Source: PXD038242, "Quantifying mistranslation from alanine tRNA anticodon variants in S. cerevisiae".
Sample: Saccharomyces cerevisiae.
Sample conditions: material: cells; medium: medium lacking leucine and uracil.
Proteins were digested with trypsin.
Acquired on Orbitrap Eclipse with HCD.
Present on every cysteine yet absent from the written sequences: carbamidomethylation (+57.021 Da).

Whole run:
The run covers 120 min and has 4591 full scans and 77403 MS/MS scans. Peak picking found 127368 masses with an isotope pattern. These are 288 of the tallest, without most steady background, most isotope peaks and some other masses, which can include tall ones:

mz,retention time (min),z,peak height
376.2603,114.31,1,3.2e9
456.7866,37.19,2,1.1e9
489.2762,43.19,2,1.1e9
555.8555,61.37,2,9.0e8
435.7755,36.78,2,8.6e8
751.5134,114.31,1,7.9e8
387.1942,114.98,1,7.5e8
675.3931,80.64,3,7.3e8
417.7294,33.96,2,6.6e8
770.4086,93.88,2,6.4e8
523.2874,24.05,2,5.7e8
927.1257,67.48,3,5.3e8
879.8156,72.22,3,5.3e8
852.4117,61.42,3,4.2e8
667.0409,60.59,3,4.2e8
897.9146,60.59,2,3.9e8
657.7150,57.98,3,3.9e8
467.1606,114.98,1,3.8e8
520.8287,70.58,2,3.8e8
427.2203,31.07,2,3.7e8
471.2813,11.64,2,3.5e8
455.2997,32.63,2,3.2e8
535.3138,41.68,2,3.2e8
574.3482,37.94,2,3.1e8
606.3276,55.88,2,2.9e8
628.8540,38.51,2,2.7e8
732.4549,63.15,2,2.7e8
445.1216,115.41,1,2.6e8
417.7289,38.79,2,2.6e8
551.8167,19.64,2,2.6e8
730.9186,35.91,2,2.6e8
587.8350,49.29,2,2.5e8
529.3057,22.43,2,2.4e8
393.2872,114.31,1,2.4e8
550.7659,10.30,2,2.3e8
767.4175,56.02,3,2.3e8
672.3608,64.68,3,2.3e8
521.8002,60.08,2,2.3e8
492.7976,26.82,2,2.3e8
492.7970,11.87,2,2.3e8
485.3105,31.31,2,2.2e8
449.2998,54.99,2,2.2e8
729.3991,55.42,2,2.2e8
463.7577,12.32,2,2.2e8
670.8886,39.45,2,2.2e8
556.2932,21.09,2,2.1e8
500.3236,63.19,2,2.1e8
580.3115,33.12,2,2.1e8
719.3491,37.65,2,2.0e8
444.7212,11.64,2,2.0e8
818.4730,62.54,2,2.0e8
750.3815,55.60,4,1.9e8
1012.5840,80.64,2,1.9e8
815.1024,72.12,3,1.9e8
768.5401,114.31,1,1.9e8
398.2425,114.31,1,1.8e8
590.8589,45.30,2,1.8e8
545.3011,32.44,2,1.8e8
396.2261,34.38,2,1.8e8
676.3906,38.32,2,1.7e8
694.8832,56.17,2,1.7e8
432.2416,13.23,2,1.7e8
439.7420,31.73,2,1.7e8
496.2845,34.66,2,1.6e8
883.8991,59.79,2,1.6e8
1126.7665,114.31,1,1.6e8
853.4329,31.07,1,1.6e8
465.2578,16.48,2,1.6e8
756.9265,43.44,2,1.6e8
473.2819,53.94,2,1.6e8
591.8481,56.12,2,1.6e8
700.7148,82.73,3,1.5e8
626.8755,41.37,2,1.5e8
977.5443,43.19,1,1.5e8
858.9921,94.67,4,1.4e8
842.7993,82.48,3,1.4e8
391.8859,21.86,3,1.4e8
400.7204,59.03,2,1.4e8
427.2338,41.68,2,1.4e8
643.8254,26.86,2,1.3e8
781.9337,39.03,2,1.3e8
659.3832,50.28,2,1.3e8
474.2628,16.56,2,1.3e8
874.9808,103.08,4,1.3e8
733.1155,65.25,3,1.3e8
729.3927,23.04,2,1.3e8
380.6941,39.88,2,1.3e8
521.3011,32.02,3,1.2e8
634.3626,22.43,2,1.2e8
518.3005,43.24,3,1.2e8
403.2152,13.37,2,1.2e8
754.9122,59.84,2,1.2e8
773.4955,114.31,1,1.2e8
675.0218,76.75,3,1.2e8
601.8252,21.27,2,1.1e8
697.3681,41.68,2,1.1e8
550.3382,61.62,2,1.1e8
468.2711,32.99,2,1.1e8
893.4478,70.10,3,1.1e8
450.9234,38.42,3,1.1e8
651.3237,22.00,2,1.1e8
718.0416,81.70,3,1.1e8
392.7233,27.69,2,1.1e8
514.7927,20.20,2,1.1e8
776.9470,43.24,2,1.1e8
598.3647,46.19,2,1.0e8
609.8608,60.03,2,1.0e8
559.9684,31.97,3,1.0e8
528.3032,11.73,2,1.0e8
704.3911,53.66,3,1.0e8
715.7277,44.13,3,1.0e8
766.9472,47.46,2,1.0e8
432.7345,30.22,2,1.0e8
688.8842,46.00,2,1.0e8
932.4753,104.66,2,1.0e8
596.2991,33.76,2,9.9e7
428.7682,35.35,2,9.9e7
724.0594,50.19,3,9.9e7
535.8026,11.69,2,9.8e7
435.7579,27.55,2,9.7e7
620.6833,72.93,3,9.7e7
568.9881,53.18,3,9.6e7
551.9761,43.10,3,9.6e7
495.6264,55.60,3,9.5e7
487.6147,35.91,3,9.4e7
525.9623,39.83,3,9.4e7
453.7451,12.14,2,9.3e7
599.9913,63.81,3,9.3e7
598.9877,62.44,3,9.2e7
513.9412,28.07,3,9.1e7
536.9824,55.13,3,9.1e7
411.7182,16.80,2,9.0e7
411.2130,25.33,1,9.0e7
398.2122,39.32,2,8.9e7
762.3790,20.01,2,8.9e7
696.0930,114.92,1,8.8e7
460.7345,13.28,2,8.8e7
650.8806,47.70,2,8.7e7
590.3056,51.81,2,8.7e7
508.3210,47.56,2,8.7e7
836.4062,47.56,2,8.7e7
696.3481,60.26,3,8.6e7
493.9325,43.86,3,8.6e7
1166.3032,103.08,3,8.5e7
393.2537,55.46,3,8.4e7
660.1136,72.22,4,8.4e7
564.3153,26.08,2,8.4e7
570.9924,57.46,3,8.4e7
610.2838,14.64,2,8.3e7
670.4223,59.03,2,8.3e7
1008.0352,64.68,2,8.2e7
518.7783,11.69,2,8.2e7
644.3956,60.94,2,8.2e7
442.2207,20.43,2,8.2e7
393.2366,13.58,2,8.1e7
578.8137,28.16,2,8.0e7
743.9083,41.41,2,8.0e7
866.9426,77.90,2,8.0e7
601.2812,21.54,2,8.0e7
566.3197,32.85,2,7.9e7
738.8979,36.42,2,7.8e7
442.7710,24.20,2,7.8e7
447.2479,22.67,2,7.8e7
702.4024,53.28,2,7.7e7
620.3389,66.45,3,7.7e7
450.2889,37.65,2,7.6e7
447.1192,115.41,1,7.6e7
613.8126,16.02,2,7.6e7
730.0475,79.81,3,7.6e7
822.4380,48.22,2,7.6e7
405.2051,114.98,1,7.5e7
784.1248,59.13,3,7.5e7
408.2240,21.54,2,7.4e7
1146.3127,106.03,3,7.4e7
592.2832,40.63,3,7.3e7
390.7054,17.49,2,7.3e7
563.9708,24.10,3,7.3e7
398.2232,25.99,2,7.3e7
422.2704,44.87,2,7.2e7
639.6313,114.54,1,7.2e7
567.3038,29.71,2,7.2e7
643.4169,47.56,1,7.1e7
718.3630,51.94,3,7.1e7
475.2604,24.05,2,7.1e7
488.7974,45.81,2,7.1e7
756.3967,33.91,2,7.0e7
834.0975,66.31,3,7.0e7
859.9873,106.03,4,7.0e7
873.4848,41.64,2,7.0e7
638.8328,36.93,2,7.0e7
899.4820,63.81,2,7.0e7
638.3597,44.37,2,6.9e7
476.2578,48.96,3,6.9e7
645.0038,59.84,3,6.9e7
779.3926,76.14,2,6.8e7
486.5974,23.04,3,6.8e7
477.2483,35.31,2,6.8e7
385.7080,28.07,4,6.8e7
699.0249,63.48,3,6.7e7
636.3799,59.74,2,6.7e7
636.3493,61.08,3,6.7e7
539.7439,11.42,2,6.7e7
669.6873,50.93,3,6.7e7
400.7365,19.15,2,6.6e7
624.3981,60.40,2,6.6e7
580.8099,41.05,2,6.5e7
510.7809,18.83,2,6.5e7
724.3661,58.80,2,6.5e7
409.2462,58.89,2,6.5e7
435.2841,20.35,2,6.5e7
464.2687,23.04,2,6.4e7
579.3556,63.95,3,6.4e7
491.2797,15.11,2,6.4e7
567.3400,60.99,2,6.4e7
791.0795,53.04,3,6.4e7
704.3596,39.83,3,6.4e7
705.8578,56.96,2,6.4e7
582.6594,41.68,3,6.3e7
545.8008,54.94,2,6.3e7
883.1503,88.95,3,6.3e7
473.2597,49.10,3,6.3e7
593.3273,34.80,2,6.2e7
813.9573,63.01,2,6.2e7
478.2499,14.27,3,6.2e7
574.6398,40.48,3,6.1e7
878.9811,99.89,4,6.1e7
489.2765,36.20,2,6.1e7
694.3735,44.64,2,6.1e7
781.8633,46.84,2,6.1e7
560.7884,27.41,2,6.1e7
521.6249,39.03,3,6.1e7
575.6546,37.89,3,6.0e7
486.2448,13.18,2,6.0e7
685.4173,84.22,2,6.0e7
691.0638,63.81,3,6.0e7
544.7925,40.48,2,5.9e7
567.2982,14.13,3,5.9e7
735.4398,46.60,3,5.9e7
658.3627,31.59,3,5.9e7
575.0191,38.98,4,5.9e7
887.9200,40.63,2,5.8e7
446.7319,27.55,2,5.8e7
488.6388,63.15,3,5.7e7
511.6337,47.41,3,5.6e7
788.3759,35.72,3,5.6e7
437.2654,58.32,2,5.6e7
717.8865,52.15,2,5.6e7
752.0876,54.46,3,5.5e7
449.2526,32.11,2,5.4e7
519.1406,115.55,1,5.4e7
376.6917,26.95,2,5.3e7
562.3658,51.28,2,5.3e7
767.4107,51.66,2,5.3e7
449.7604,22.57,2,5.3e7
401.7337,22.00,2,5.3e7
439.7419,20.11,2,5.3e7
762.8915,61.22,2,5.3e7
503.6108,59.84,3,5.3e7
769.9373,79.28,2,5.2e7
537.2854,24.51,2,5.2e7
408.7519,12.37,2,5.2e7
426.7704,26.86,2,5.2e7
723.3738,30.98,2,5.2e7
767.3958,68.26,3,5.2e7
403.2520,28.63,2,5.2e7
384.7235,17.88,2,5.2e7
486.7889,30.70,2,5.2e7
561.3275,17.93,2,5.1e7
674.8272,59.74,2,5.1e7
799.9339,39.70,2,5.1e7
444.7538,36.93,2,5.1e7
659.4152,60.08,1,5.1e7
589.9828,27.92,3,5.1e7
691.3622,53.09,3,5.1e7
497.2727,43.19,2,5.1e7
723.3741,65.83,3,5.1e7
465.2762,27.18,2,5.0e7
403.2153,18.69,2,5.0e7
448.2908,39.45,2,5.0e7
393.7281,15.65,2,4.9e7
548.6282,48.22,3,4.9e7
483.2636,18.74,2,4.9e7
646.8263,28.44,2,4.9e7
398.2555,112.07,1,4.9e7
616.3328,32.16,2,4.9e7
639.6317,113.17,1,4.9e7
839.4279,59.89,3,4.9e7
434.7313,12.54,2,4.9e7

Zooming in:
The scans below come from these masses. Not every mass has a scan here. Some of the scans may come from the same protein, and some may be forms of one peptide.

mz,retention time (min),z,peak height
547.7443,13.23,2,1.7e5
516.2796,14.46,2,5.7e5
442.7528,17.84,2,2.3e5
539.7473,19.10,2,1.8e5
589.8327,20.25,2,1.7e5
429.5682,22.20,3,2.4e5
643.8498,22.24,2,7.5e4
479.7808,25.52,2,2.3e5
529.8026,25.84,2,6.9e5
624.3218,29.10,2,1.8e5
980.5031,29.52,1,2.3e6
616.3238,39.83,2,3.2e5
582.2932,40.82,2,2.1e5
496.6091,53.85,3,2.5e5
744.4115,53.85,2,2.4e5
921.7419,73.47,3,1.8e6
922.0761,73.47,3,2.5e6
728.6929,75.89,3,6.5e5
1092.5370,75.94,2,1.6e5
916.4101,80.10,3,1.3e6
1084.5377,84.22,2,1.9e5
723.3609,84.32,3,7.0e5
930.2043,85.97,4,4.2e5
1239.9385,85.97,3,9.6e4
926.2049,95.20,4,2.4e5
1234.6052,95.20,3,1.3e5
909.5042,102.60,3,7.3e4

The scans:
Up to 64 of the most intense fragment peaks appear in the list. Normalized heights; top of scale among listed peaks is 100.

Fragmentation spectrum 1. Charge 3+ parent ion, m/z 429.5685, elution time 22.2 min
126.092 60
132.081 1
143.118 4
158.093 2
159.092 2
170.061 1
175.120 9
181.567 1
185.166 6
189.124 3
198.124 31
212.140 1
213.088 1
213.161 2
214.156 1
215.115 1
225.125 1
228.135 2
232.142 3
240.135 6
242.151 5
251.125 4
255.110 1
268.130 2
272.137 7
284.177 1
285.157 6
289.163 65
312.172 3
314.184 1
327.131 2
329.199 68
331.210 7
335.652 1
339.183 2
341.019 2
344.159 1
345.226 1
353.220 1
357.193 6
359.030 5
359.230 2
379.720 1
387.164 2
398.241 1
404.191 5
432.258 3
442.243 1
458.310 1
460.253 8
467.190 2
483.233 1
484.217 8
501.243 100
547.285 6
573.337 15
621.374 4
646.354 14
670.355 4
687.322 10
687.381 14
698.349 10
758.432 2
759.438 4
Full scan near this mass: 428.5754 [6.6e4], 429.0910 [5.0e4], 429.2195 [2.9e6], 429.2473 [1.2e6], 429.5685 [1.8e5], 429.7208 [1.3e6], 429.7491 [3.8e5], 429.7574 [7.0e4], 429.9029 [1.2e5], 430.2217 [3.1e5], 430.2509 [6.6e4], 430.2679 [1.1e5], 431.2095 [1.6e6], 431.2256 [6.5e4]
Peak identities:
mz,ion
175.12,y1 +R
289.16,y2 +N
404.19,y3 +D
501.24,y4 +P
251.13,y4²⁺
687.32,y5 +W
158.09,y1-NH3
272.14,y2-NH3
387.16,y3-NH3
483.23,y4-H2O
484.22,y4-NH3
335.65,y5-NH3²⁺
547.29,b9-H2O²⁺
213.09,int. PD
327.13,int. PDN
159.09,immonium W
Proposed sequence: LSNRKWPDNR with an M+1 precursor
Confidence: probable, 85%
Alternatives: none of these (unlikely, 15%)

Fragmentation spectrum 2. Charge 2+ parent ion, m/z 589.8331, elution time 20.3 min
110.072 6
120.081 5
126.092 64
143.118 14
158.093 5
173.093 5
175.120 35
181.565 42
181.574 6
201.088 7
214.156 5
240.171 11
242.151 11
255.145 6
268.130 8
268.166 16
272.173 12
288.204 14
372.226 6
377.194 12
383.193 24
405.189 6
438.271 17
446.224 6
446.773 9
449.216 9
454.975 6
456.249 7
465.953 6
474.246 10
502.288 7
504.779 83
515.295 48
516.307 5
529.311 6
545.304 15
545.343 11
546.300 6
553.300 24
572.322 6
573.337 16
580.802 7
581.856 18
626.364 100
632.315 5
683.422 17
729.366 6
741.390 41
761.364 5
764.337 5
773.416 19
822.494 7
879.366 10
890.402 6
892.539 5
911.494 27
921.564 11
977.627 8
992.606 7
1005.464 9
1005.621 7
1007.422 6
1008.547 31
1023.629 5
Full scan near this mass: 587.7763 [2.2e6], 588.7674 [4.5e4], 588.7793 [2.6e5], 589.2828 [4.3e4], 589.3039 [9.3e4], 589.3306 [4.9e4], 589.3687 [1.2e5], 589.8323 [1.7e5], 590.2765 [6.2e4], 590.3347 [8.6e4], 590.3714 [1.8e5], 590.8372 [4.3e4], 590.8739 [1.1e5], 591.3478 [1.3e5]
Peak identities:
mz,ion
175.12,y1 +R
272.17,y2 +P
529.31,y4 +SK[Acetyl]
626.36,y5 +P
741.39,y6 +D
911.49,y7 +K[Acetyl]
456.25,y7²⁺
1008.55,y8 +P
504.78,y8²⁺
268.17,b2 +K[Acetyl]P
438.27,b3 +K[Acetyl]
553.30,b4 +D
158.09,y1-NH3
255.15,y2-NH3
143.12,a1
240.17,a2
383.19,int. PK[Acetyl]D
126.09,immonium K(ac)-NH3
Proposed sequence: K[Acetyl]PK[Acetyl]DPSK[Acetyl]PR
Confidence: probable, 90%

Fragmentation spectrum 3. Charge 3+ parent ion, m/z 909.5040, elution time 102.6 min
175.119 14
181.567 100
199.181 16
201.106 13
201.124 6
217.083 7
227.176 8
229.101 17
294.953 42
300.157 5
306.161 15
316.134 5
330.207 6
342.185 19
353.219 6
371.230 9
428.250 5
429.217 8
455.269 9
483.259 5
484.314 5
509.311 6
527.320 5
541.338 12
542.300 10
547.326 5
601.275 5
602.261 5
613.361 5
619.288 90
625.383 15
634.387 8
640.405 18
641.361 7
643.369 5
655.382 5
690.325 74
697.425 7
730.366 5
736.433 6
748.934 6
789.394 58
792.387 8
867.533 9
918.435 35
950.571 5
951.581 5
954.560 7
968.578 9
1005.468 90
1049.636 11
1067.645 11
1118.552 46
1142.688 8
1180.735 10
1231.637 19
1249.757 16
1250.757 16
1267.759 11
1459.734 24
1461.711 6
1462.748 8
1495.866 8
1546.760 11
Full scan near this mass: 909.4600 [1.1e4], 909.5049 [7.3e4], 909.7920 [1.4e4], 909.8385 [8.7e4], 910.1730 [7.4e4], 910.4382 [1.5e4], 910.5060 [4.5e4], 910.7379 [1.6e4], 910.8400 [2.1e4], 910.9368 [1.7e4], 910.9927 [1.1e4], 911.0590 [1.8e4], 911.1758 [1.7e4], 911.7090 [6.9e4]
Peak identities:
mz,ion
175.12,y1 +R
306.16,y2 +M
619.29,y5 +PSE
690.33,y6 +A
789.39,y7 +V
918.44,y8 +E
1005.47,y9 +S
1118.55,y10 +I
1231.64,y11 +L
1459.73,y13 +PM
730.37,y13²⁺
1546.76,y14 +S
227.18,b2 +II
371.23,b4 +SG
484.31,b5 +L
541.34,b6 +G
640.41,b7 +V
697.43,b8 +G
867.53,b10 +GI
968.58,b11 +T
1067.65,b12 +V
1180.74,b13 +L
1267.76,b14 +S
1495.87,b16 +PM
601.28,y5-H2O
602.26,y5-NH3
353.22,b4-H2O
736.43,b9-H2O
950.57,b11-H2O
1049.64,b12-H2O
1249.76,b14-H2O
199.18,a2
201.11,int. PM-CO
201.12,int. IS
217.08,int. SE
229.10,int. PM
300.16,int. EVA
316.13,int. SPM
342.19,int. PML
429.22,int. LSPM
455.27,int. PMLI
542.30,int. PMLIS
951.58,b11-H2O iso1
1250.76,b14-H2O iso1
Proposed sequence: IISGLGVGGITVLSPMLISEVAPSEMR
Confidence: confident, 99%

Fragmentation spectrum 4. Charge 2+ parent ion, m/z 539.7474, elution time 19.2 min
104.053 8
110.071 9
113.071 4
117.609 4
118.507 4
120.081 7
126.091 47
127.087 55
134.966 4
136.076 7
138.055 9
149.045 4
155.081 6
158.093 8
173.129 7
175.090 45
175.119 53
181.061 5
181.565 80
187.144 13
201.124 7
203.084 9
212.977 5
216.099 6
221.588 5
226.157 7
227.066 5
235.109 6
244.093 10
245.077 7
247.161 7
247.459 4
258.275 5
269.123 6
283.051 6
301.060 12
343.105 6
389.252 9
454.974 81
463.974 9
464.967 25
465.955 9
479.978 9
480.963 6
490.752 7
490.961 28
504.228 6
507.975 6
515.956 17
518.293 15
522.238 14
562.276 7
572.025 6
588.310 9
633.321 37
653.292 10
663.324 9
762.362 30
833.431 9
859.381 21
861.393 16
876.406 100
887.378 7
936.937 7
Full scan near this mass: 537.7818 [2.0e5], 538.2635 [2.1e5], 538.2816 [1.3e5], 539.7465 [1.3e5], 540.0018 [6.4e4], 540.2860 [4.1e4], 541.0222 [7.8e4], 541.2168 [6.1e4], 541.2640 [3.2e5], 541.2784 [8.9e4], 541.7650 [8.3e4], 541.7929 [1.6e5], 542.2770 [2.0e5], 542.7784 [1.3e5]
Peak identities:
mz,ion
175.12,y1 +R
389.25,y3 +TL
518.29,y4 +E
633.32,y5 +D
762.36,y6 +E
876.41,y7 +N
504.23,y8²⁺ +M
203.08,b2 +AM
158.09,y1-NH3
859.38,y7-NH3
175.09,a2
104.05,immonium M
Proposed sequence: AMNEDETLR
Confidence: confident, 99%

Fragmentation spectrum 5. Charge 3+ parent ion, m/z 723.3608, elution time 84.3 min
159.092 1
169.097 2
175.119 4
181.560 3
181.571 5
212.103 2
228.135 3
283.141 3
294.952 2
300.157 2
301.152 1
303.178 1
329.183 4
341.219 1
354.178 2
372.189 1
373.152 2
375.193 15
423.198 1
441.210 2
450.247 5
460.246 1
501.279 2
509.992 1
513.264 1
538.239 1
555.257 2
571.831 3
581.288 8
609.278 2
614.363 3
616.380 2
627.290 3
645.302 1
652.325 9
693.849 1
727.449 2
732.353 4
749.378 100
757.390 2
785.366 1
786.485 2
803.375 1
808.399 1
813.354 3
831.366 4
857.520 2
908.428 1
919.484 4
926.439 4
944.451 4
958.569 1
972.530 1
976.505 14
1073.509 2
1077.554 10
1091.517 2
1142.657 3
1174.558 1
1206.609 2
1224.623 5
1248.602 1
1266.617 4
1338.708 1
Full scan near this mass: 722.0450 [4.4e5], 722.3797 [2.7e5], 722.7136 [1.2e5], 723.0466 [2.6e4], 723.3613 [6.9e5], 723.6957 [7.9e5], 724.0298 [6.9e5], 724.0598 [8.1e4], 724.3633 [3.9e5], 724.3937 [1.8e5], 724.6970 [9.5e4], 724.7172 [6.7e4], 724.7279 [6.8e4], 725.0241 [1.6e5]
Peak identities:
mz,ion
175.12,y1 +R
303.18,y2 +Q
450.25,y3 +F
581.29,y4 +M
652.33,y5 +A
749.38,y6 +P
375.19,y6²⁺
919.48,y7 +K[Acetyl]
460.25,y7²⁺
976.51,y8 +G
1077.55,y9 +T
1224.62,y10 +F
301.15,b4
372.19,b5 +A
645.30,b7 +SW
831.37,b9 +GE
944.45,b10 +L
1091.52,b11 +F
732.35,y6-NH3
1206.61,y10-H2O
283.14,b4-H2O
354.18,b5-H2O
441.21,b6-H2O
627.29,b7-H2O
813.35,b9-H2O
926.44,b10-H2O
1073.51,b11-H2O
1174.56,b12-H2O
803.38,a9
169.10,int. PA
228.14,int. GK[Acetyl]
300.16,int. GEL
329.18,int. TGK[Acetyl]
373.15,int. WGE
159.09,immonium W
Proposed sequence: AAGTASWGELFTGK[Acetyl]PAMFQR
Confidence: confident, 99%

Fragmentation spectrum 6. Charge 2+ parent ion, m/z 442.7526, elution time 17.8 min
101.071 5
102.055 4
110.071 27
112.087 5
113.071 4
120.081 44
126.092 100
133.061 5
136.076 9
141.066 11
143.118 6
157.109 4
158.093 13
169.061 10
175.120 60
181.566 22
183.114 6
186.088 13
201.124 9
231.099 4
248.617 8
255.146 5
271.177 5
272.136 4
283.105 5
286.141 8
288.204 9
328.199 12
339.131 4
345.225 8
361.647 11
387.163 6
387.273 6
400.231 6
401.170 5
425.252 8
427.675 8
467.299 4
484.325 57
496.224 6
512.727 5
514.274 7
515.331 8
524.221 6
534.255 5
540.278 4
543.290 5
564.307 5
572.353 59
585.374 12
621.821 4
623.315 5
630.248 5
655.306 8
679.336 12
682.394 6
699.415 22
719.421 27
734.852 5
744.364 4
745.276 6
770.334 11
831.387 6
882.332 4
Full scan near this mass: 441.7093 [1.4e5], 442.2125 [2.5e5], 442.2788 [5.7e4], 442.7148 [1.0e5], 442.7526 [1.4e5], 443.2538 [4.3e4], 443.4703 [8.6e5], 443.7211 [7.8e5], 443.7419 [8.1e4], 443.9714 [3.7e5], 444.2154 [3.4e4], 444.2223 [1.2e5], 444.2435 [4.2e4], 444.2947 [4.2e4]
Peak identities:
mz,ion
175.12,y1 +R
288.20,y2 +I
387.27,y3 +V
484.33,y4 +P
585.37,y5 +T
699.42,y6 +N
186.09,b2 +AN
157.11,y1-H2O
271.18,y2-NH3
467.30,y4-NH3
682.39,y6-NH3
169.06,b2-NH3
283.11,b3-NH3
158.09,a2
272.14,a3
112.09,immonium R-NH3
Proposed sequence: ANNTPVIR
Confidence: confident, 99%

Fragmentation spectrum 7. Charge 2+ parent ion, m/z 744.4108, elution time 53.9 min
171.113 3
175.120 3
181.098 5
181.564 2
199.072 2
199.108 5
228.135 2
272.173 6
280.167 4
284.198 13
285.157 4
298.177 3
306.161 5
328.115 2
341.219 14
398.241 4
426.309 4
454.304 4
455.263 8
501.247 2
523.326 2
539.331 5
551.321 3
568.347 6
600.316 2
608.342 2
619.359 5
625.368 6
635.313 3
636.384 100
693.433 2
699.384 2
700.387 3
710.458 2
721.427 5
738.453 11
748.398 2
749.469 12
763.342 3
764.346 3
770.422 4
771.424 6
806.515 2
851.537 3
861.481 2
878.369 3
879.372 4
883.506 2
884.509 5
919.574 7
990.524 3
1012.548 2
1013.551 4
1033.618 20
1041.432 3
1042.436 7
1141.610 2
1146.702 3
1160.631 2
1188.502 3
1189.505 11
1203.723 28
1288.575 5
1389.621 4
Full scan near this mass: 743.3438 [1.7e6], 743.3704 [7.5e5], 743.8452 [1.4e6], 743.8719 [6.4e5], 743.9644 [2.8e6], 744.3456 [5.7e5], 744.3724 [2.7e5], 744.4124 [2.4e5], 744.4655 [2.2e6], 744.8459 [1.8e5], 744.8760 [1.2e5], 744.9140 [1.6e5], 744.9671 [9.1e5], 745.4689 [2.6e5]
Peak identities:
mz,ion
175.12,y1 +R
635.31,y6
748.40,y7 +L
861.48,y8 +L
990.52,y9 +E
1160.63,y10 +K[Acetyl]
Proposed sequence: EVVK[Acetyl]ELLSSSAQR
Confidence: likely, 75%
Alternatives: none of these (unlikely, 25%)
Likely also present: DTEQEIAVVYYR (2+), giving y3 501.25, y4 600.32, y5 699.38, y6 770.42, y7 883.51, y8 1012.55

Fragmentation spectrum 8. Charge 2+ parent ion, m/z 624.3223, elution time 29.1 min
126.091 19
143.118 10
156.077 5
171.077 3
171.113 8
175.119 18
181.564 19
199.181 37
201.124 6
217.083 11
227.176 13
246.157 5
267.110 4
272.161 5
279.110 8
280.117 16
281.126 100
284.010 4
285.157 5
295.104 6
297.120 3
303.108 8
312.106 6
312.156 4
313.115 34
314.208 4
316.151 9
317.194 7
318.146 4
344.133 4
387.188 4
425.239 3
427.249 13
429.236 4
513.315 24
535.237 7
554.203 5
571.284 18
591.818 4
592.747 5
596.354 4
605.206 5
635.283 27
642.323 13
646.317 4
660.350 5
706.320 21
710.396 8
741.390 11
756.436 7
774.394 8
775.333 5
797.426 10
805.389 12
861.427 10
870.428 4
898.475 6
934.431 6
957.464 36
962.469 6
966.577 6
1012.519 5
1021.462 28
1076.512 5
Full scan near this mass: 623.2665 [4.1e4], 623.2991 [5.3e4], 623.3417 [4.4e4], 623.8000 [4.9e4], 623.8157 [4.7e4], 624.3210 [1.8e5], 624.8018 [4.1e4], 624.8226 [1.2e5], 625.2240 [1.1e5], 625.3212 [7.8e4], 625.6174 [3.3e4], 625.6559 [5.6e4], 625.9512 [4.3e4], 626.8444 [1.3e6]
Peak identities:
mz,ion
175.12,y1 +R
635.28,y5
318.15,y5²⁺
706.32,y6 +A
805.39,y7 +V
934.43,y8 +E
1021.46,y9 +S
227.18,b2 +LI
314.21,b3 +S
571.28,y5-CH4SO
642.32,y6-CH4SO
741.39,y7-CH4SO
870.43,y8-CH4SO
957.46,y9-CH4SO
425.24,b4-H2O
199.18,a2
316.15,int. SEV
387.19,int. SEVA
429.24,int. ISEV
Proposed sequence: LISEVAPSEM[Oxidation]R
Confidence: confident, 99%

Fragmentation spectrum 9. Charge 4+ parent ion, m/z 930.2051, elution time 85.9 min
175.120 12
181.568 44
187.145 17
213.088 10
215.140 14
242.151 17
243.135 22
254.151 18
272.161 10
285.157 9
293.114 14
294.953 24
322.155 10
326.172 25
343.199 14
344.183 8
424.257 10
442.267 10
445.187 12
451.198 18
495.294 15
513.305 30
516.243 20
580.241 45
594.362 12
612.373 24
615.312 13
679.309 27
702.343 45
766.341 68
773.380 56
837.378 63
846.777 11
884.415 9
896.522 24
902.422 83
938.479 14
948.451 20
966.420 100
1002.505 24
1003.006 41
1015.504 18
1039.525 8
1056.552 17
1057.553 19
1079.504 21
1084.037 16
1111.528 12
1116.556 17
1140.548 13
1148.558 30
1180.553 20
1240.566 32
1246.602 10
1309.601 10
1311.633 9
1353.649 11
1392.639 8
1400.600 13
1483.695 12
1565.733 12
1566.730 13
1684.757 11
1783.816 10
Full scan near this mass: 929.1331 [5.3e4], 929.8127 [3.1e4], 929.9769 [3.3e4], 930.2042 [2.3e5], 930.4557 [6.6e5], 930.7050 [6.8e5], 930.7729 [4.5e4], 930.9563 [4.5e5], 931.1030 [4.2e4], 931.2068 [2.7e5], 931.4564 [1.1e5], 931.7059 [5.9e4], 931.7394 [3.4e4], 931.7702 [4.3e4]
Peak identities:
mz,ion
175.12,y1 +R
322.16,y2 +M[Oxidation]
451.20,y3 +E
580.24,y4 +E
679.31,y5 +V
766.34,y6 +S
837.38,y7 +A
966.42,y8 +E
1079.50,y9 +I
1180.55,y10 +T
1309.60,y11 +E
272.16,b3 +ASL
343.20,b4 +A
513.31,b5 +K[Acetyl]
612.37,b6 +V
896.52,b8 +NK[Acetyl]
1056.55,b9 +C
938.48,b16²⁺
1002.51,b17²⁺ +Q
1084.04,b18²⁺ +Y
1148.56,b19²⁺ +E
516.24,y4-CH4SO
615.31,y5-CH4SO
702.34,y6-CH4SO
773.38,y7-CH4SO
902.42,y8-CH4SO
1015.50,y9-CH4SO
1116.56,y10-CH4SO
254.15,b3-H2O
495.29,b5-H2O
594.36,b6-H2O
1039.53,b9-NH3
1311.63,b22-NH3²⁺
187.15,int. TI-CO
213.09,int. PD
215.14,int. TI
242.15,int. AK[Acetyl]
243.14,int. EL
285.16,int. NK[Acetyl]
293.11,int. YE
326.17,int. LET-H2O
344.18,int. LET
442.27,int. SLAK[Acetyl]
445.19,int. NK[Acetyl]C
1003.01,b17²⁺ iso1
1057.55,b9 iso1
Proposed sequence: ASLAK[Acetyl]VNK[Acetyl]CPPDHPYIQYELETIEASVEEM[Oxidation]R
Confidence: probable, 90%

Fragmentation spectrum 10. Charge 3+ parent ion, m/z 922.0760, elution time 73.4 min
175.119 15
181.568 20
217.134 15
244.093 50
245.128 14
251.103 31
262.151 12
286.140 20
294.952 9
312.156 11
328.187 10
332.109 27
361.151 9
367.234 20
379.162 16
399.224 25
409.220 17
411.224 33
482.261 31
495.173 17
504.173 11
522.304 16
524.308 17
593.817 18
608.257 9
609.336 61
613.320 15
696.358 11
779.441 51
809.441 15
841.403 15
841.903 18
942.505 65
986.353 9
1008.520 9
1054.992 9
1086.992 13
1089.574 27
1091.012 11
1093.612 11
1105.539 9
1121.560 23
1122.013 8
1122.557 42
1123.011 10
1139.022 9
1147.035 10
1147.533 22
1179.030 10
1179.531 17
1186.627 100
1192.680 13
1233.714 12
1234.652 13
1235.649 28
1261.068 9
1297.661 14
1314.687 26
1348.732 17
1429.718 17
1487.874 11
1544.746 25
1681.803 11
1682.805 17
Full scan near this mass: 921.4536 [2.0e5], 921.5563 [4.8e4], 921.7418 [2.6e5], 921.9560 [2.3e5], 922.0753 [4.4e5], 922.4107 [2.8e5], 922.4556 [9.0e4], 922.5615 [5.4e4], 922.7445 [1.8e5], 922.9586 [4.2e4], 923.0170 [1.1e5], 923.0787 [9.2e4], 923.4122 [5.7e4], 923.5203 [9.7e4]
Peak identities:
mz,ion
175.12,y1 +R
262.15,y2 +S
409.22,y3 +F
522.30,y4 +L
609.34,y5 +S
779.44,y6 +K[Acetyl]
942.51,y7 +Y
1089.57,y8 +F
1186.63,y9 +P
593.82,y9²⁺
1314.69,y10 +Q
1429.72,y11 +D
1544.75,y12 +D
1681.80,y13 +H
841.40,y13²⁺
1122.01,y18²⁺
1179.03,y19²⁺ +N
244.09,b3 +GAD
245.13,y2-NH3
1297.66,y10-NH3
1147.04,y19-CH4SO²⁺
504.17,b5-NH3
841.90,y13²⁺ iso1
1147.53,y19-CH4SO²⁺ iso1
1179.53,y19²⁺ iso1
1682.81,y13 iso1
Proposed sequence: GADYNADDLM[Oxidation]HDDQPFYK[Acetyl]SLFSR with an M+1 precursor
Confidence: confident, 98%

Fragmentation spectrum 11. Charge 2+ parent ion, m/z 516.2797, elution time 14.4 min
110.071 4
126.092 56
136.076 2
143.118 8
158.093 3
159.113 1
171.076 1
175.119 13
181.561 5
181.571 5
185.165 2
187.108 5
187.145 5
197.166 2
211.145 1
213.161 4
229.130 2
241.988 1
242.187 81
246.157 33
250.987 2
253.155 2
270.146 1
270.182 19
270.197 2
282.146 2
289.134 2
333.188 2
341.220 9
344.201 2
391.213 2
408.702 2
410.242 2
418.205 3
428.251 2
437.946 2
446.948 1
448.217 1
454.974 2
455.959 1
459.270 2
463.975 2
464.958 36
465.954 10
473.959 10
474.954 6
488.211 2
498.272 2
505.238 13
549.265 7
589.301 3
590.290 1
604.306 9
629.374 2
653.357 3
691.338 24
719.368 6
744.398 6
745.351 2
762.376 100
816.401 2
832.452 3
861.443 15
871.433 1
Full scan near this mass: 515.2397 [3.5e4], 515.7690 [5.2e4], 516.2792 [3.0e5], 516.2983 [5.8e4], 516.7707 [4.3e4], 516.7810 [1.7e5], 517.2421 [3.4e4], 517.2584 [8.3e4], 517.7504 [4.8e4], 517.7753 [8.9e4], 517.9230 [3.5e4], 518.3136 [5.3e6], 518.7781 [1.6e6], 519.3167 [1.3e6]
Peak identities:
mz,ion
175.12,y1 +R
246.16,y2 +A
418.21,y4 +GD
505.24,y5 +S
604.31,y6 +V
691.34,y7 +S
762.38,y8 +A
861.44,y9 +V
270.18,b2 +K[Acetyl]V
341.22,b3 +A
428.25,b4 +S
158.09,y1-NH3
229.13,y2-NH3
488.21,y5-NH3
745.35,y8-NH3
253.16,b2-NH3
410.24,b4-H2O
653.36,b7-H2O
143.12,a1
242.19,a2
159.11,int. SV-CO
187.11,int. SV
126.09,immonium K(ac)-NH3
Proposed sequence: K[Acetyl]VASVSGDAR
Confidence: confident, 99%

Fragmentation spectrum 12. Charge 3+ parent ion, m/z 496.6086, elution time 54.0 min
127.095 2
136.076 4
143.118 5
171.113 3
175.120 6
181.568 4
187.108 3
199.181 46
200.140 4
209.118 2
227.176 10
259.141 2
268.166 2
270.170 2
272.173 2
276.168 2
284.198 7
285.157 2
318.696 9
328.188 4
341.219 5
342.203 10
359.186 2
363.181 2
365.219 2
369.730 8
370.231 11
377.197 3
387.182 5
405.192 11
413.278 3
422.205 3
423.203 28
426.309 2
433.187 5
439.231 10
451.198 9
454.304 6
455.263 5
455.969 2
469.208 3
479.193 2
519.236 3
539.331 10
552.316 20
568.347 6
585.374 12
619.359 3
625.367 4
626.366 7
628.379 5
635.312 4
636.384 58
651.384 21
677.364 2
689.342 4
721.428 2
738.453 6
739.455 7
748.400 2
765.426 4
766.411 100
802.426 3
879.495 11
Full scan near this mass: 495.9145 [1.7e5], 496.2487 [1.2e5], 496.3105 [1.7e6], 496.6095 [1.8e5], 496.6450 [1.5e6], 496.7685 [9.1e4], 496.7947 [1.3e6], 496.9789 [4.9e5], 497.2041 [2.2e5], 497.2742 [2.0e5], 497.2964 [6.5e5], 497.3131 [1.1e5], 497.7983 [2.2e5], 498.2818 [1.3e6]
Peak identities:
mz,ion
175.12,y1 +R
377.20,y7²⁺
Proposed sequence: ITVRHQGGGHRNR
Confidence: unlikely, 20%
Alternatives: EVVK[Acetyl]ELLSSSAQR (unlikely, 10%); none of these (likely, 70%)
The evidence is split between these peptides.
Likely also present: LIDVLYTR (2+), giving b2 227.18, y2 276.17, b3 342.20, y3 439.23, y4 552.32, y5 651.38, y6 766.41, y7 879.50

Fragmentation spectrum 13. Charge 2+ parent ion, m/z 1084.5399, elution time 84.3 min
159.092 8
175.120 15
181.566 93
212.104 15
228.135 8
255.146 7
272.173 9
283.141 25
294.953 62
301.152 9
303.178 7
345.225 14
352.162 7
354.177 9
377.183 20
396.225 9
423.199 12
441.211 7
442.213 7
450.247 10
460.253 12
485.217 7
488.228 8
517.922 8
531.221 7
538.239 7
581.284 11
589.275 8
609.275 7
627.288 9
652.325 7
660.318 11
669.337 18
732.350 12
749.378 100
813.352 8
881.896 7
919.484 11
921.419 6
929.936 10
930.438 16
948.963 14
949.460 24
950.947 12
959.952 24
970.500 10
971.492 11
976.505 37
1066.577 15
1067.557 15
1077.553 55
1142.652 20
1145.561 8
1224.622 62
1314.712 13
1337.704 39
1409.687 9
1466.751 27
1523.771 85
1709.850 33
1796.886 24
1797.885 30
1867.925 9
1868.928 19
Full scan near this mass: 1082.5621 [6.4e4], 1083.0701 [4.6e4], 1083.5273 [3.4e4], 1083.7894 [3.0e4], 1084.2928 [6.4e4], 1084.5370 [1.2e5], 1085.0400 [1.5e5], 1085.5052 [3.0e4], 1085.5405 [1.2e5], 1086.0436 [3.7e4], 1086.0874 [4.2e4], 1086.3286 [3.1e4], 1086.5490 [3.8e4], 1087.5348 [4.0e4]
The same neutral mass as scan 5, at another charge and at about the same time. Shared peaks include scan 5's y3, y4, y5, y6, y7, y8, y9 and y10.
Peak identities:
mz,ion
175.12,y1 +R
303.18,y2 +Q
450.25,y3 +F
581.28,y4 +M
652.33,y5 +A
749.38,y6 +P
919.48,y7 +K[Acetyl]
976.51,y8 +G
1077.55,y9 +T
1224.62,y10 +F
1337.70,y11 +L
1466.75,y12 +E
1523.77,y13 +G
1709.85,y14 +W
1796.89,y15 +S
1867.93,y16 +A
301.15,b4
732.35,y6-NH3
283.14,b4-H2O
354.18,b5-H2O
441.21,b6-H2O
627.29,b7-H2O
813.35,b9-H2O
228.14,int. GK[Acetyl]
396.23,int. GK[Acetyl]PA
159.09,immonium W
1797.89,y15 iso1
1868.93,y16 iso1
Proposed sequence: AAGTASWGELFTGK[Acetyl]PAMFQR
Confidence: confident, 99%

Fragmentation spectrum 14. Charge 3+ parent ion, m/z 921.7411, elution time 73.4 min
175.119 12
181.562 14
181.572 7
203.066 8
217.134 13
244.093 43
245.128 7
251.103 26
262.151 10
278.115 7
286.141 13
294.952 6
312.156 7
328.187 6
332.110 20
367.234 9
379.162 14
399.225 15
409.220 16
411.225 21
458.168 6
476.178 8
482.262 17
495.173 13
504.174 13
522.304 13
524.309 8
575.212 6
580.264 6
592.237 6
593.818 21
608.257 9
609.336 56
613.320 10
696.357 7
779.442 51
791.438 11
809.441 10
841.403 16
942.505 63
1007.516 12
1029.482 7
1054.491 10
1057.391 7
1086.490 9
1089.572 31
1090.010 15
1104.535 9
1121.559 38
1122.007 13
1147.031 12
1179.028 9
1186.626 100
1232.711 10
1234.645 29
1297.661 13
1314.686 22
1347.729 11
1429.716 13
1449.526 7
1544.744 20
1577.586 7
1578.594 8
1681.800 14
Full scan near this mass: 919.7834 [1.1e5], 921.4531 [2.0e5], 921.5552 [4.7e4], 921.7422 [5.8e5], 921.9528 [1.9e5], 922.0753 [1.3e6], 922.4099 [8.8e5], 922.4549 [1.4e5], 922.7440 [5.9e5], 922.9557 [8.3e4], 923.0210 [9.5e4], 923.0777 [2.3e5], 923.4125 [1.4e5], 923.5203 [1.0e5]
Peak identities:
mz,ion
175.12,y1 +R
262.15,y2 +S
409.22,y3 +F
522.30,y4 +L
609.34,y5 +S
779.44,y6 +K[Acetyl]
942.51,y7 +Y
1089.57,y8 +F
1186.63,y9 +P
593.82,y9²⁺
1314.69,y10 +Q
1429.72,y11 +D
1544.74,y12 +D
1681.80,y13 +H
841.40,y13²⁺
1086.49,y17²⁺
1122.01,y18²⁺ +A
1179.03,y19²⁺ +N
244.09,b3 +GAD
592.24,b6 +YNA
1449.53,b13
1577.59,b14 +Q
245.13,y2-NH3
1297.66,y10-NH3
1054.49,y17-CH4SO²⁺
1090.01,y18-CH4SO²⁺
1147.03,y19-CH4SO²⁺
504.17,b5-NH3
575.21,b6-NH3
278.12,int. YN
1578.59,b14 iso1
Proposed sequence: GADYNADDLM[Oxidation]HDDQPFYK[Acetyl]SLFSR
Confidence: confident, 99%

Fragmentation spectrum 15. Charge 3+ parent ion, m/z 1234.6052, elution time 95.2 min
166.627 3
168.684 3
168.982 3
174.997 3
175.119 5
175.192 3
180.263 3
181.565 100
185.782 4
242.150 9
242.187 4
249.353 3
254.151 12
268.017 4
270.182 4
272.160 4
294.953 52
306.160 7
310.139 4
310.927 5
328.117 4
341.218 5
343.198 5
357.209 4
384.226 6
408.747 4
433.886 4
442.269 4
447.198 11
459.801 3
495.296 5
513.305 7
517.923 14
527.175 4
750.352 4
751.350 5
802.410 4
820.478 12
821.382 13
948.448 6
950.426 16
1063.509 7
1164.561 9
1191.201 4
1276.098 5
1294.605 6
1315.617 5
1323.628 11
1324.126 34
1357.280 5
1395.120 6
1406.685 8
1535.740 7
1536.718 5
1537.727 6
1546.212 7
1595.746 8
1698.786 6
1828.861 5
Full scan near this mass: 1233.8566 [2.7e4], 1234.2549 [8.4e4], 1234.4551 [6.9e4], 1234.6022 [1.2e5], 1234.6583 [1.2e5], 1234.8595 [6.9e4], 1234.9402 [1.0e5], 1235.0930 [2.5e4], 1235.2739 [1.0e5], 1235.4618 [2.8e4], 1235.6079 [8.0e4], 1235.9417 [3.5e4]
Peak identities:
mz,ion
175.12,y1 +R
306.16,y2 +M
750.35,y6
821.38,y7 +A
950.43,y8 +E
1063.51,y9 +I
1164.56,y10 +T
1406.69,y12 +LE
1535.74,y13 +E
1698.79,y14 +Y
1323.63,y22²⁺
272.16,b3 +ASL
343.20,b4 +A
513.31,b5 +K[Acetyl]
1395.12,y23-NH3²⁺
1536.72,y25-H2O²⁺
254.15,b3-H2O
495.30,b5-H2O
310.14,int. PPD
341.22,int. AK[Acetyl]V
384.23,int. K[Acetyl]VN
442.27,int. SLAK[Acetyl]
447.20,int. PPDH
Proposed sequence: ASLAK[Acetyl]VNK[Acetyl]CPPDHPYIQYELETIEASVEEMR
Confidence: possible, 40%
Alternatives: none of these (possible, 60%)

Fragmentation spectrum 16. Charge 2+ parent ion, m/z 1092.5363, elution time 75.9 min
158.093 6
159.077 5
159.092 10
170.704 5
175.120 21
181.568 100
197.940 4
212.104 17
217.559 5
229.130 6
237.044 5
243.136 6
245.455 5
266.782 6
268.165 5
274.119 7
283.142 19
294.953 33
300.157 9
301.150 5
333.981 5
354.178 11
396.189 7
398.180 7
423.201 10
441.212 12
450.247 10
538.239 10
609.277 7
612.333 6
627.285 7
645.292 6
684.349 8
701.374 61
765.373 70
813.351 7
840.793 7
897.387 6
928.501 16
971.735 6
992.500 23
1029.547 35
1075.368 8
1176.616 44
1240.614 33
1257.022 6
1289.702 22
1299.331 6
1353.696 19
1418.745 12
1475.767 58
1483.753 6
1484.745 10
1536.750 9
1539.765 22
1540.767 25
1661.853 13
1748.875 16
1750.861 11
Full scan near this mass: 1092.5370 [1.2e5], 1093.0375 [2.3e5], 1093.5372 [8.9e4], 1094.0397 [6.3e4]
Relative to scan 13, this peptide measures about 15.99 Da heavier. The peaks in common include scan 13's b4, y1 and y3. Shifted by that mass: scan 13's y6 to 765.37, y8 to 992.50, y10 to 1240.61, y11 to 1353.70, y13 to 1539.77.
Peak identities:
mz,ion
175.12,y1 +R
450.25,y3 +FQ
765.37,y6 +PAM[Oxidation]
992.50,y8 +GK[Acetyl]
1240.61,y10 +FT
1353.70,y11 +L
1539.77,y13 +GE
301.15,b4
645.29,b7 +ASW
158.09,y1-NH3
701.37,y6-CH4SO
928.50,y8-CH4SO
1029.55,y9-CH4SO
1176.62,y10-CH4SO
1289.70,y11-CH4SO
1418.75,y12-CH4SO
1475.77,y13-CH4SO
1661.85,y14-CH4SO
1748.88,y15-CH4SO
283.14,b4-H2O
354.18,b5-H2O
441.21,b6-H2O
627.29,b7-H2O
813.35,b9-H2O
300.16,int. GEL
159.09,immonium W
1540.77,y13 iso1
Proposed sequence: AAGTASWGELFTGK[Acetyl]PAM[Oxidation]FQR
Confidence: probable, 90%

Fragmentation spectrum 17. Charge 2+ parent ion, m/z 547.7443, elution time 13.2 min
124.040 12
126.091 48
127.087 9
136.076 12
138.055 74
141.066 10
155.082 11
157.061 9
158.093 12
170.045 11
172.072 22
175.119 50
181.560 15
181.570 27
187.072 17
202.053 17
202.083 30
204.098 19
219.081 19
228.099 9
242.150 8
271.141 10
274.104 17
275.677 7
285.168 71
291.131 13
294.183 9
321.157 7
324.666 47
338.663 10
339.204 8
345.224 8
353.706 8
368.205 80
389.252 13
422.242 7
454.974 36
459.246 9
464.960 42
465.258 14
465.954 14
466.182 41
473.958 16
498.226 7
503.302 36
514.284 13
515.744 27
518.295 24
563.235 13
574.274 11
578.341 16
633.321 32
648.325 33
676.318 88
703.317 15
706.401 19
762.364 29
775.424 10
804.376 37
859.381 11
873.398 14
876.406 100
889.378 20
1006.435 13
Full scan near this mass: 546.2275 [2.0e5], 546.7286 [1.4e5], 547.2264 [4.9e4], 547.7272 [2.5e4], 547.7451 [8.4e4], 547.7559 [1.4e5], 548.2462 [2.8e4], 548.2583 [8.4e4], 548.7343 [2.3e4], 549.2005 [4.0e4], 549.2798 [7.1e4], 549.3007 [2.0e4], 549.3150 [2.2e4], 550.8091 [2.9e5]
Against scan 4, this peptide measures about 15.99 Da heavier. Shared peaks include scan 4's y1, y3, y4, y5, y6 and y7. Moved by the same mass: that scan's b2 to 219.08.
Peak identities:
mz,ion
175.12,y1 +R
389.25,y3 +TL
518.30,y4 +E
633.32,y5 +D
762.36,y6 +E
876.41,y7 +N
219.08,b2 +AM[Oxidation]
158.09,y1-NH3
859.38,y7-NH3
155.08,b2-CH4SO
515.74,precursor-CH4SO²⁺
Proposed sequence: AM[Oxidation]NEDETLR
Confidence: confident, 99%

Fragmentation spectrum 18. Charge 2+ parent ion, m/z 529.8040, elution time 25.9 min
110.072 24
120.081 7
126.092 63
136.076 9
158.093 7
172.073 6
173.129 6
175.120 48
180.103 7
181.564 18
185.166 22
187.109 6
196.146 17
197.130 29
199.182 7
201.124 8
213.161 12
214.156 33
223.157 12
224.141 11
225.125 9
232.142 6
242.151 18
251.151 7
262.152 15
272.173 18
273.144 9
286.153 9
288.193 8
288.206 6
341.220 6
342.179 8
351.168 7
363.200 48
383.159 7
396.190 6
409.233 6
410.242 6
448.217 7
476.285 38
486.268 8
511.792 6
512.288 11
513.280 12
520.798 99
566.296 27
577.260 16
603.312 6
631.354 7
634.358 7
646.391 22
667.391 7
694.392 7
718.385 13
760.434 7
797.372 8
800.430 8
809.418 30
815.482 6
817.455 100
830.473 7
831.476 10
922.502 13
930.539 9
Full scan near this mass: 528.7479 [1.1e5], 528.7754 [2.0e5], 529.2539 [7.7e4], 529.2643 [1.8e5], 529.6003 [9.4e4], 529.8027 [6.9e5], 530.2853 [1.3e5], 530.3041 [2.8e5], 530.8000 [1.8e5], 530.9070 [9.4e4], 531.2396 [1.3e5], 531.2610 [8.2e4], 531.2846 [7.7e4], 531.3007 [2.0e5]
Peak identities:
mz,ion
175.12,y1 +R
262.15,y2 +S
363.20,y3 +T
476.29,y4 +I
646.39,y5 +K[Acetyl]
760.43,y6 +N
817.46,y7 +G
409.23,y7²⁺
930.54,y8 +L
242.15,b2 +QL
158.09,y1-NH3
800.43,y7-NH3
224.14,b2-H2O
225.13,b2-NH3
396.19,b4-NH3
566.30,b5-NH3
214.16,a2
520.80,precursor-H2O²⁺
172.07,int. GN
342.18,int. GNK[Acetyl]
126.09,immonium K(ac)-NH3
Proposed sequence: QLGNK[Acetyl]ITSR
Confidence: confident, 99%

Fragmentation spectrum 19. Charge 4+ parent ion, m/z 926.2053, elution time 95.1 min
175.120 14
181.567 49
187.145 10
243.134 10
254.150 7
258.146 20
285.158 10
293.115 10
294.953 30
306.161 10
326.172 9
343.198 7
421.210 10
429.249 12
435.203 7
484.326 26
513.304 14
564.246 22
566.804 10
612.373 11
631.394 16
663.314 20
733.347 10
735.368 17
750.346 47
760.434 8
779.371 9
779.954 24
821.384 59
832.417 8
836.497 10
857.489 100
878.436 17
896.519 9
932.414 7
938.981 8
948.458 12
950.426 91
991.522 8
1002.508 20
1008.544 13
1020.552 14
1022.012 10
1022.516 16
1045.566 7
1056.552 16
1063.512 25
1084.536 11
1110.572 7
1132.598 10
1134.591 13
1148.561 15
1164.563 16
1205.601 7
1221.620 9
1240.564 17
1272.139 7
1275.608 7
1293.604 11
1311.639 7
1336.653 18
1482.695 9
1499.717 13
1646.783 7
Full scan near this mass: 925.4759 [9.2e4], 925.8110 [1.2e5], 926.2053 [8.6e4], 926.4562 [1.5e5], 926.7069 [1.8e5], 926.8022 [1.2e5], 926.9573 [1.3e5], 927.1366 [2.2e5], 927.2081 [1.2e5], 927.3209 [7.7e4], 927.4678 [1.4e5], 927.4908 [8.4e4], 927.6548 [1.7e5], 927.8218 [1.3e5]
Relative to scan 9, the neutral mass is about 16.00 Da lighter. The peaks in common include that scan's b4, b5, b6, b8, b9, b17²⁺, b19²⁺ and y1. Moved by the same mass: that scan's y2 to 306.16, y3 to 435.20, y4 to 564.25, y5 to 663.31, y6 to 750.35.
Peak identities:
mz,ion
175.12,y1 +R
306.16,y2 +M
435.20,y3 +E
564.25,y4 +E
663.31,y5 +V
750.35,y6 +S
821.38,y7 +A
950.43,y8 +E
1063.51,y9 +I
1164.56,y10 +T
1293.60,y11 +E
343.20,b4
513.30,b5 +K[Acetyl]
612.37,b6 +V
896.52,b8 +NK[Acetyl]
1056.55,b9 +C
1002.51,b17²⁺
1148.56,b19²⁺ +YE
932.41,y8-H2O
254.15,b3-H2O
1311.64,b22-NH3²⁺
243.13,int. EL
258.15,int. ASV
285.16,int. NK[Acetyl]
293.12,int. YE
Proposed sequence: ASLAK[Acetyl]VNK[Acetyl]CPPDHPYIQYELETIEASVEEMR
Confidence: probable, 90%

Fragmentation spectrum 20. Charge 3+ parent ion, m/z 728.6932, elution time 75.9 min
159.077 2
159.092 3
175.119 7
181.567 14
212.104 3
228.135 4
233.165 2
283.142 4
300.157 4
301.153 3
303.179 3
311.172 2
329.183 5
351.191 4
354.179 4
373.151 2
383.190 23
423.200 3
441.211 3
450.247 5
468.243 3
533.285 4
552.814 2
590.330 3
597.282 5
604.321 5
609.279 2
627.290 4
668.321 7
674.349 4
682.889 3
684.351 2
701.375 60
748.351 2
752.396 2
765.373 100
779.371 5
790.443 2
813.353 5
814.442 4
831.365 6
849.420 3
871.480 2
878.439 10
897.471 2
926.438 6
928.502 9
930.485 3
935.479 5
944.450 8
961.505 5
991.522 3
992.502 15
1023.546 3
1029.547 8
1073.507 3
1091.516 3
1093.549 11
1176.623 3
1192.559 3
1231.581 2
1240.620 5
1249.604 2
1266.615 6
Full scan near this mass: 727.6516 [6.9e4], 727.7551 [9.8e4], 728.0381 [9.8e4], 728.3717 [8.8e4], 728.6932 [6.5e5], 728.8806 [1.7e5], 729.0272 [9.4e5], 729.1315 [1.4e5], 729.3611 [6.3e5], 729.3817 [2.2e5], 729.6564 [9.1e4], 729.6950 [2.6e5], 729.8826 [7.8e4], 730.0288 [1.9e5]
Same neutral mass as scan 16, at another charge and at about the same time. The peaks in common include that scan's b4, y1, y3, y6, y8 and y10.
Peak identities:
mz,ion
175.12,y1 +R
303.18,y2 +Q
450.25,y3 +F
597.28,y4 +M[Oxidation]
668.32,y5 +A
765.37,y6 +P
383.19,y6²⁺
935.48,y7 +K[Acetyl]
468.24,y7²⁺
992.50,y8 +G
1093.55,y9 +T
1240.62,y10 +F
301.15,b4
831.37,b9
944.45,b10 +L
1091.52,b11 +F
1192.56,b12 +T
533.29,y4-CH4SO
604.32,y5-CH4SO
701.38,y6-CH4SO
748.35,y6-NH3
351.19,y6-CH4SO²⁺
871.48,y7-CH4SO
928.50,y8-CH4SO
1029.55,y9-CH4SO
1176.62,y10-CH4SO
283.14,b4-H2O
354.18,b5-H2O
441.21,b6-H2O
627.29,b7-H2O
813.35,b9-H2O
926.44,b10-H2O
1073.51,b11-H2O
1231.58,b13-H2O
159.08,int. GT
228.14,int. GK[Acetyl]
300.16,int. GEL
311.17,int. TGK[Acetyl]-H2O
329.18,int. TGK[Acetyl]
373.15,int. WGE
159.09,immonium W
Proposed sequence: AAGTASWGELFTGK[Acetyl]PAM[Oxidation]FQR
Confidence: confident, 99%

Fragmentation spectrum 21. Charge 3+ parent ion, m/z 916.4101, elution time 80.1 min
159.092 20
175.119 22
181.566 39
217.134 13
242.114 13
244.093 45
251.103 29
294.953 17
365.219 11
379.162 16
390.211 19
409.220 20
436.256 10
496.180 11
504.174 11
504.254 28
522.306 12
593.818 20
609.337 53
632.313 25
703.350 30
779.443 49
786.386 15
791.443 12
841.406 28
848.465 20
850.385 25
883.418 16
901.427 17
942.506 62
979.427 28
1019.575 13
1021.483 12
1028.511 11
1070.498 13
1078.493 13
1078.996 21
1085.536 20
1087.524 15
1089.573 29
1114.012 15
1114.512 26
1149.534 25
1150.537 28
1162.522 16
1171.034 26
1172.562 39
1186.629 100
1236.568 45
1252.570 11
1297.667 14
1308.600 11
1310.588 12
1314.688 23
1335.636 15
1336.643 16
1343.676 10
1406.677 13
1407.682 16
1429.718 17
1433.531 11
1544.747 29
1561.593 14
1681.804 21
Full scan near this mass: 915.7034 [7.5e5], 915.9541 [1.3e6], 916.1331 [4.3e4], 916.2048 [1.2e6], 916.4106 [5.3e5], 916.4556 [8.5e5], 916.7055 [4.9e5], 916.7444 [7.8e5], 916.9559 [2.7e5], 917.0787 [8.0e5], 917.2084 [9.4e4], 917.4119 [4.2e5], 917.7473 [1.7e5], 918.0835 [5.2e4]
Relative to scan 14, this peptide measures about 15.99 Da lighter. Shared peaks include scan 14's y8, y9, y9²⁺, y10, y11, y12, y13 and y13²⁺. Shifted by that mass, divided by the ion's charge: that scan's b13 to 1433.53, b14 to 1561.59, y17²⁺ to 1078.49, y18²⁺ to 1114.01, y19²⁺ to 1171.03.
Peak identities:
mz,ion
175.12,y1 +R
409.22,y3 +FS
522.31,y4 +L
609.34,y5 +S
779.44,y6 +K[Acetyl]
942.51,y7 +Y
1089.57,y8 +F
1186.63,y9 +P
593.82,y9²⁺
1314.69,y10 +Q
1429.72,y11 +D
1544.75,y12 +D
1681.80,y13 +H
841.41,y13²⁺
1078.49,y17²⁺
1114.01,y18²⁺ +A
1171.03,y19²⁺ +N
1252.57,y20²⁺ +Y
244.09,b3 +GAD
1433.53,b13
1561.59,b14 +Q
1297.67,y10-NH3
1162.52,y19-NH3²⁺
504.17,b5-NH3
496.18,int. HDDQ
1079.00,y17²⁺ iso1
1114.51,y18²⁺ iso1
Proposed sequence: GADYNADDLMHDDQPFYK[Acetyl]SLFSR
Confidence: confident, 99%

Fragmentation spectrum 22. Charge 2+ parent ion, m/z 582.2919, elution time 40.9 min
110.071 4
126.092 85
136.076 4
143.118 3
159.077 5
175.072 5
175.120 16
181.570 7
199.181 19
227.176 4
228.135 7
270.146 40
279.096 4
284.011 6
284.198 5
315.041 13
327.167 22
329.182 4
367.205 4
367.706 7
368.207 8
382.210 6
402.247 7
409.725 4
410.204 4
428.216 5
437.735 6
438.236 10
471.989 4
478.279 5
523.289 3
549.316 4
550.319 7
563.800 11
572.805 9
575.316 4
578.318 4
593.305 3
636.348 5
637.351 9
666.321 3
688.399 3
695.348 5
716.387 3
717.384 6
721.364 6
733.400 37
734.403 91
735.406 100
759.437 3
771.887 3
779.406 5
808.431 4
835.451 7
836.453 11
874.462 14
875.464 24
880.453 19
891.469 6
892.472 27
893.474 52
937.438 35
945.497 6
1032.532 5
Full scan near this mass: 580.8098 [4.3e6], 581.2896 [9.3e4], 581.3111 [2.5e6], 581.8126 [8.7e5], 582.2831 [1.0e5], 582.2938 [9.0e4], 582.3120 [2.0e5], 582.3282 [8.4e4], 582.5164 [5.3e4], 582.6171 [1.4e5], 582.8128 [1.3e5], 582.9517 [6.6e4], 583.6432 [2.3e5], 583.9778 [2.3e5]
Peak identities:
mz,ion
175.12,y1 +R
575.32,y5
688.40,y6 +I
759.44,y7 +A
874.46,y8 +D
437.74,y8²⁺
945.50,y9 +A
1032.53,y10 +S
Proposed sequence: MSADAIEIASR
Confidence: probable, 90%

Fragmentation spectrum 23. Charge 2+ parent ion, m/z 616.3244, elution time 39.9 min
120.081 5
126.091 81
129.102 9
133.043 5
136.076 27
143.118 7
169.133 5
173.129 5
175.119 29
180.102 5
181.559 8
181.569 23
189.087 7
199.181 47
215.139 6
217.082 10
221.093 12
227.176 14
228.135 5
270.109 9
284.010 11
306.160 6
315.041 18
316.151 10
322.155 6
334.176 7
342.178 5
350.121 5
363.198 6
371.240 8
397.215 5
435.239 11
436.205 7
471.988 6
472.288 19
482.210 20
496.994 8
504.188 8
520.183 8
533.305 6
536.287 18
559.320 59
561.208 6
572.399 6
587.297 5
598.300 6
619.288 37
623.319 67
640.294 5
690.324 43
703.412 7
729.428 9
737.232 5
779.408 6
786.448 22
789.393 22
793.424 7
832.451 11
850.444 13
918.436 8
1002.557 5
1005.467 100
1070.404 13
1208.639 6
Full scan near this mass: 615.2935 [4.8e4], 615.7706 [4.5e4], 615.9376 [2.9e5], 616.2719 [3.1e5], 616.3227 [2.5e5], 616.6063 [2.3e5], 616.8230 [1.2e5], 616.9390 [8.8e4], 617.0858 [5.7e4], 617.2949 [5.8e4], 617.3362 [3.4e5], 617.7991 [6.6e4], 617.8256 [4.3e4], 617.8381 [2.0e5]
Relative to scan 8, this peptide measures about 16.00 Da lighter. Shared peaks include that scan's b2 and y1. Shifted by that mass: that scan's y5 to 619.29, y6 to 690.32, y7 to 789.39, y8 to 918.44, y9 to 1005.47.
Peak identities:
mz,ion
175.12,y1 +R
306.16,y2 +M
619.29,y5 +PSE
690.32,y6 +A
789.39,y7 +V
918.44,y8 +E
1005.47,y9 +S
227.18,b2 +LI
199.18,a2
316.15,int. SEV
Proposed sequence: LISEVAPSEMR
Confidence: confident, 99%

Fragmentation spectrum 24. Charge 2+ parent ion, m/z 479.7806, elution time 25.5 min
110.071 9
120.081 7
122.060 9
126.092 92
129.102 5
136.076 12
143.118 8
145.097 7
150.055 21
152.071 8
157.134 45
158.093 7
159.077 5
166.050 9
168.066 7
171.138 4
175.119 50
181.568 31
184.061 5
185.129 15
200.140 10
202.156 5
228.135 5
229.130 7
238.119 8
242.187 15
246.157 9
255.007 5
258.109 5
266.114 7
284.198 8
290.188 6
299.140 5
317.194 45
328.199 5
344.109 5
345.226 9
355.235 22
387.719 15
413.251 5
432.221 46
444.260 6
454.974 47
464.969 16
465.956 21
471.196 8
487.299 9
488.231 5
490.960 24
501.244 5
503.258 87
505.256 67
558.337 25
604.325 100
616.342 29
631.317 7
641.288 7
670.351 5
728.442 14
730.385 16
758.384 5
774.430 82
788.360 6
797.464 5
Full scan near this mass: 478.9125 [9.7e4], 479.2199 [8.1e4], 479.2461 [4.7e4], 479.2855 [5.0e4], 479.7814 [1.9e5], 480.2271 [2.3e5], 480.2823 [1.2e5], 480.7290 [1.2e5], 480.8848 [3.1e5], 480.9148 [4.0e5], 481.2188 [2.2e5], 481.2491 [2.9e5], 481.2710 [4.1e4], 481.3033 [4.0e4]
Peak identities:
mz,ion
175.12,y1 +R
345.23,y2 +K[Acetyl]
505.26,y3 +C
604.33,y4 +V
774.43,y5 +K[Acetyl]
387.72,y5²⁺
444.26,y6²⁺ +L
185.13,b2 +AL
355.24,b3 +K[Acetyl]
158.09,y1-NH3
328.20,y2-NH3
488.23,y3-NH3
157.13,a2
126.09,immonium K(ac)-NH3
143.12,immonium K(ac)
Proposed sequence: ALK[Acetyl]VCK[Acetyl]R
Confidence: probable, 90%

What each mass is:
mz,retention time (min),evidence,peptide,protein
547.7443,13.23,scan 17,AM[Oxidation]NEDETLR,ORC1
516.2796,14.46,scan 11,K[Acetyl]VASVSGDAR,ORC1
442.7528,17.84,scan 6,ANNTPVIR,ORC1
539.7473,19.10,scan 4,AMNEDETLR,ORC1
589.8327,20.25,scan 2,K[Acetyl]PK[Acetyl]DPSK[Acetyl]PR,ORC1
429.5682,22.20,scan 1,LSNRKWPDNR with an M+1 precursor,-
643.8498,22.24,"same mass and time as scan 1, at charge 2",LSNRKWPDNR with an M+1 precursor,-
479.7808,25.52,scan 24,ALK[Acetyl]VCK[Acetyl]R,ORC1
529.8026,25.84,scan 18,QLGNK[Acetyl]ITSR,ORC1
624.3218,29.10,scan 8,LISEVAPSEM[Oxidation]R,HXT1
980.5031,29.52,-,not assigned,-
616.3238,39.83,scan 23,LISEVAPSEMR,HXT1
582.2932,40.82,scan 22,MSADAIEIASR,ORC1
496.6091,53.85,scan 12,ITVRHQGGGHRNR (only a guess),-
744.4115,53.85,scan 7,EVVK[Acetyl]ELLSSSAQR (uncertain),"ORC1, if the peptide is right"
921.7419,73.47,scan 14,GADYNADDLM[Oxidation]HDDQPFYK[Acetyl]SLFSR,HXT1
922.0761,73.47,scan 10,GADYNADDLM[Oxidation]HDDQPFYK[Acetyl]SLFSR with an M+1 precursor,HXT1
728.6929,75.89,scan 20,AAGTASWGELFTGK[Acetyl]PAM[Oxidation]FQR,HXT1
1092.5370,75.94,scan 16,AAGTASWGELFTGK[Acetyl]PAM[Oxidation]FQR,HXT1
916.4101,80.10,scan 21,GADYNADDLMHDDQPFYK[Acetyl]SLFSR,HXT1
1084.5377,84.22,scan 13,AAGTASWGELFTGK[Acetyl]PAMFQR,HXT1
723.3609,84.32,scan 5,AAGTASWGELFTGK[Acetyl]PAMFQR,HXT1
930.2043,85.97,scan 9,ASLAK[Acetyl]VNK[Acetyl]CPPDHPYIQYELETIEASVEEM[Oxidation]R,HXT1
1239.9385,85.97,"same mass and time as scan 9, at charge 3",ASLAK[Acetyl]VNK[Acetyl]CPPDHPYIQYELETIEASVEEM[Oxidation]R,HXT1
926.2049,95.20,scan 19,ASLAK[Acetyl]VNK[Acetyl]CPPDHPYIQYELETIEASVEEMR,HXT1
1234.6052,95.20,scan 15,ASLAK[Acetyl]VNK[Acetyl]CPPDHPYIQYELETIEASVEEMR (only a guess),"HXT1, if the peptide is right"
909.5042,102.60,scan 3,IISGLGVGGITVLSPMLISEVAPSEMR,HXT1

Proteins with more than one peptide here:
- Scans 2, 4, 6, 11, 17, 18, 22 and 24: 7 peptides of Origin recognition complex subunit 1 (ORC1, P54784). These scans cover residues 333-341, 351-358, 608-616, 684-704, 706-712 and 904-912 of its 914 residues. Scan 7 may belong here too.
- Scans 3, 5, 8, 9, 10, 13, 14, 16, 19, 20, 21 and 23: 5 peptides of Low-affinity glucose transporter HXT1 (HXT1, P32465). These scans cover residues 175-201, 274-324 and 547-569 of its 570 residues. Scan 15 may belong here too.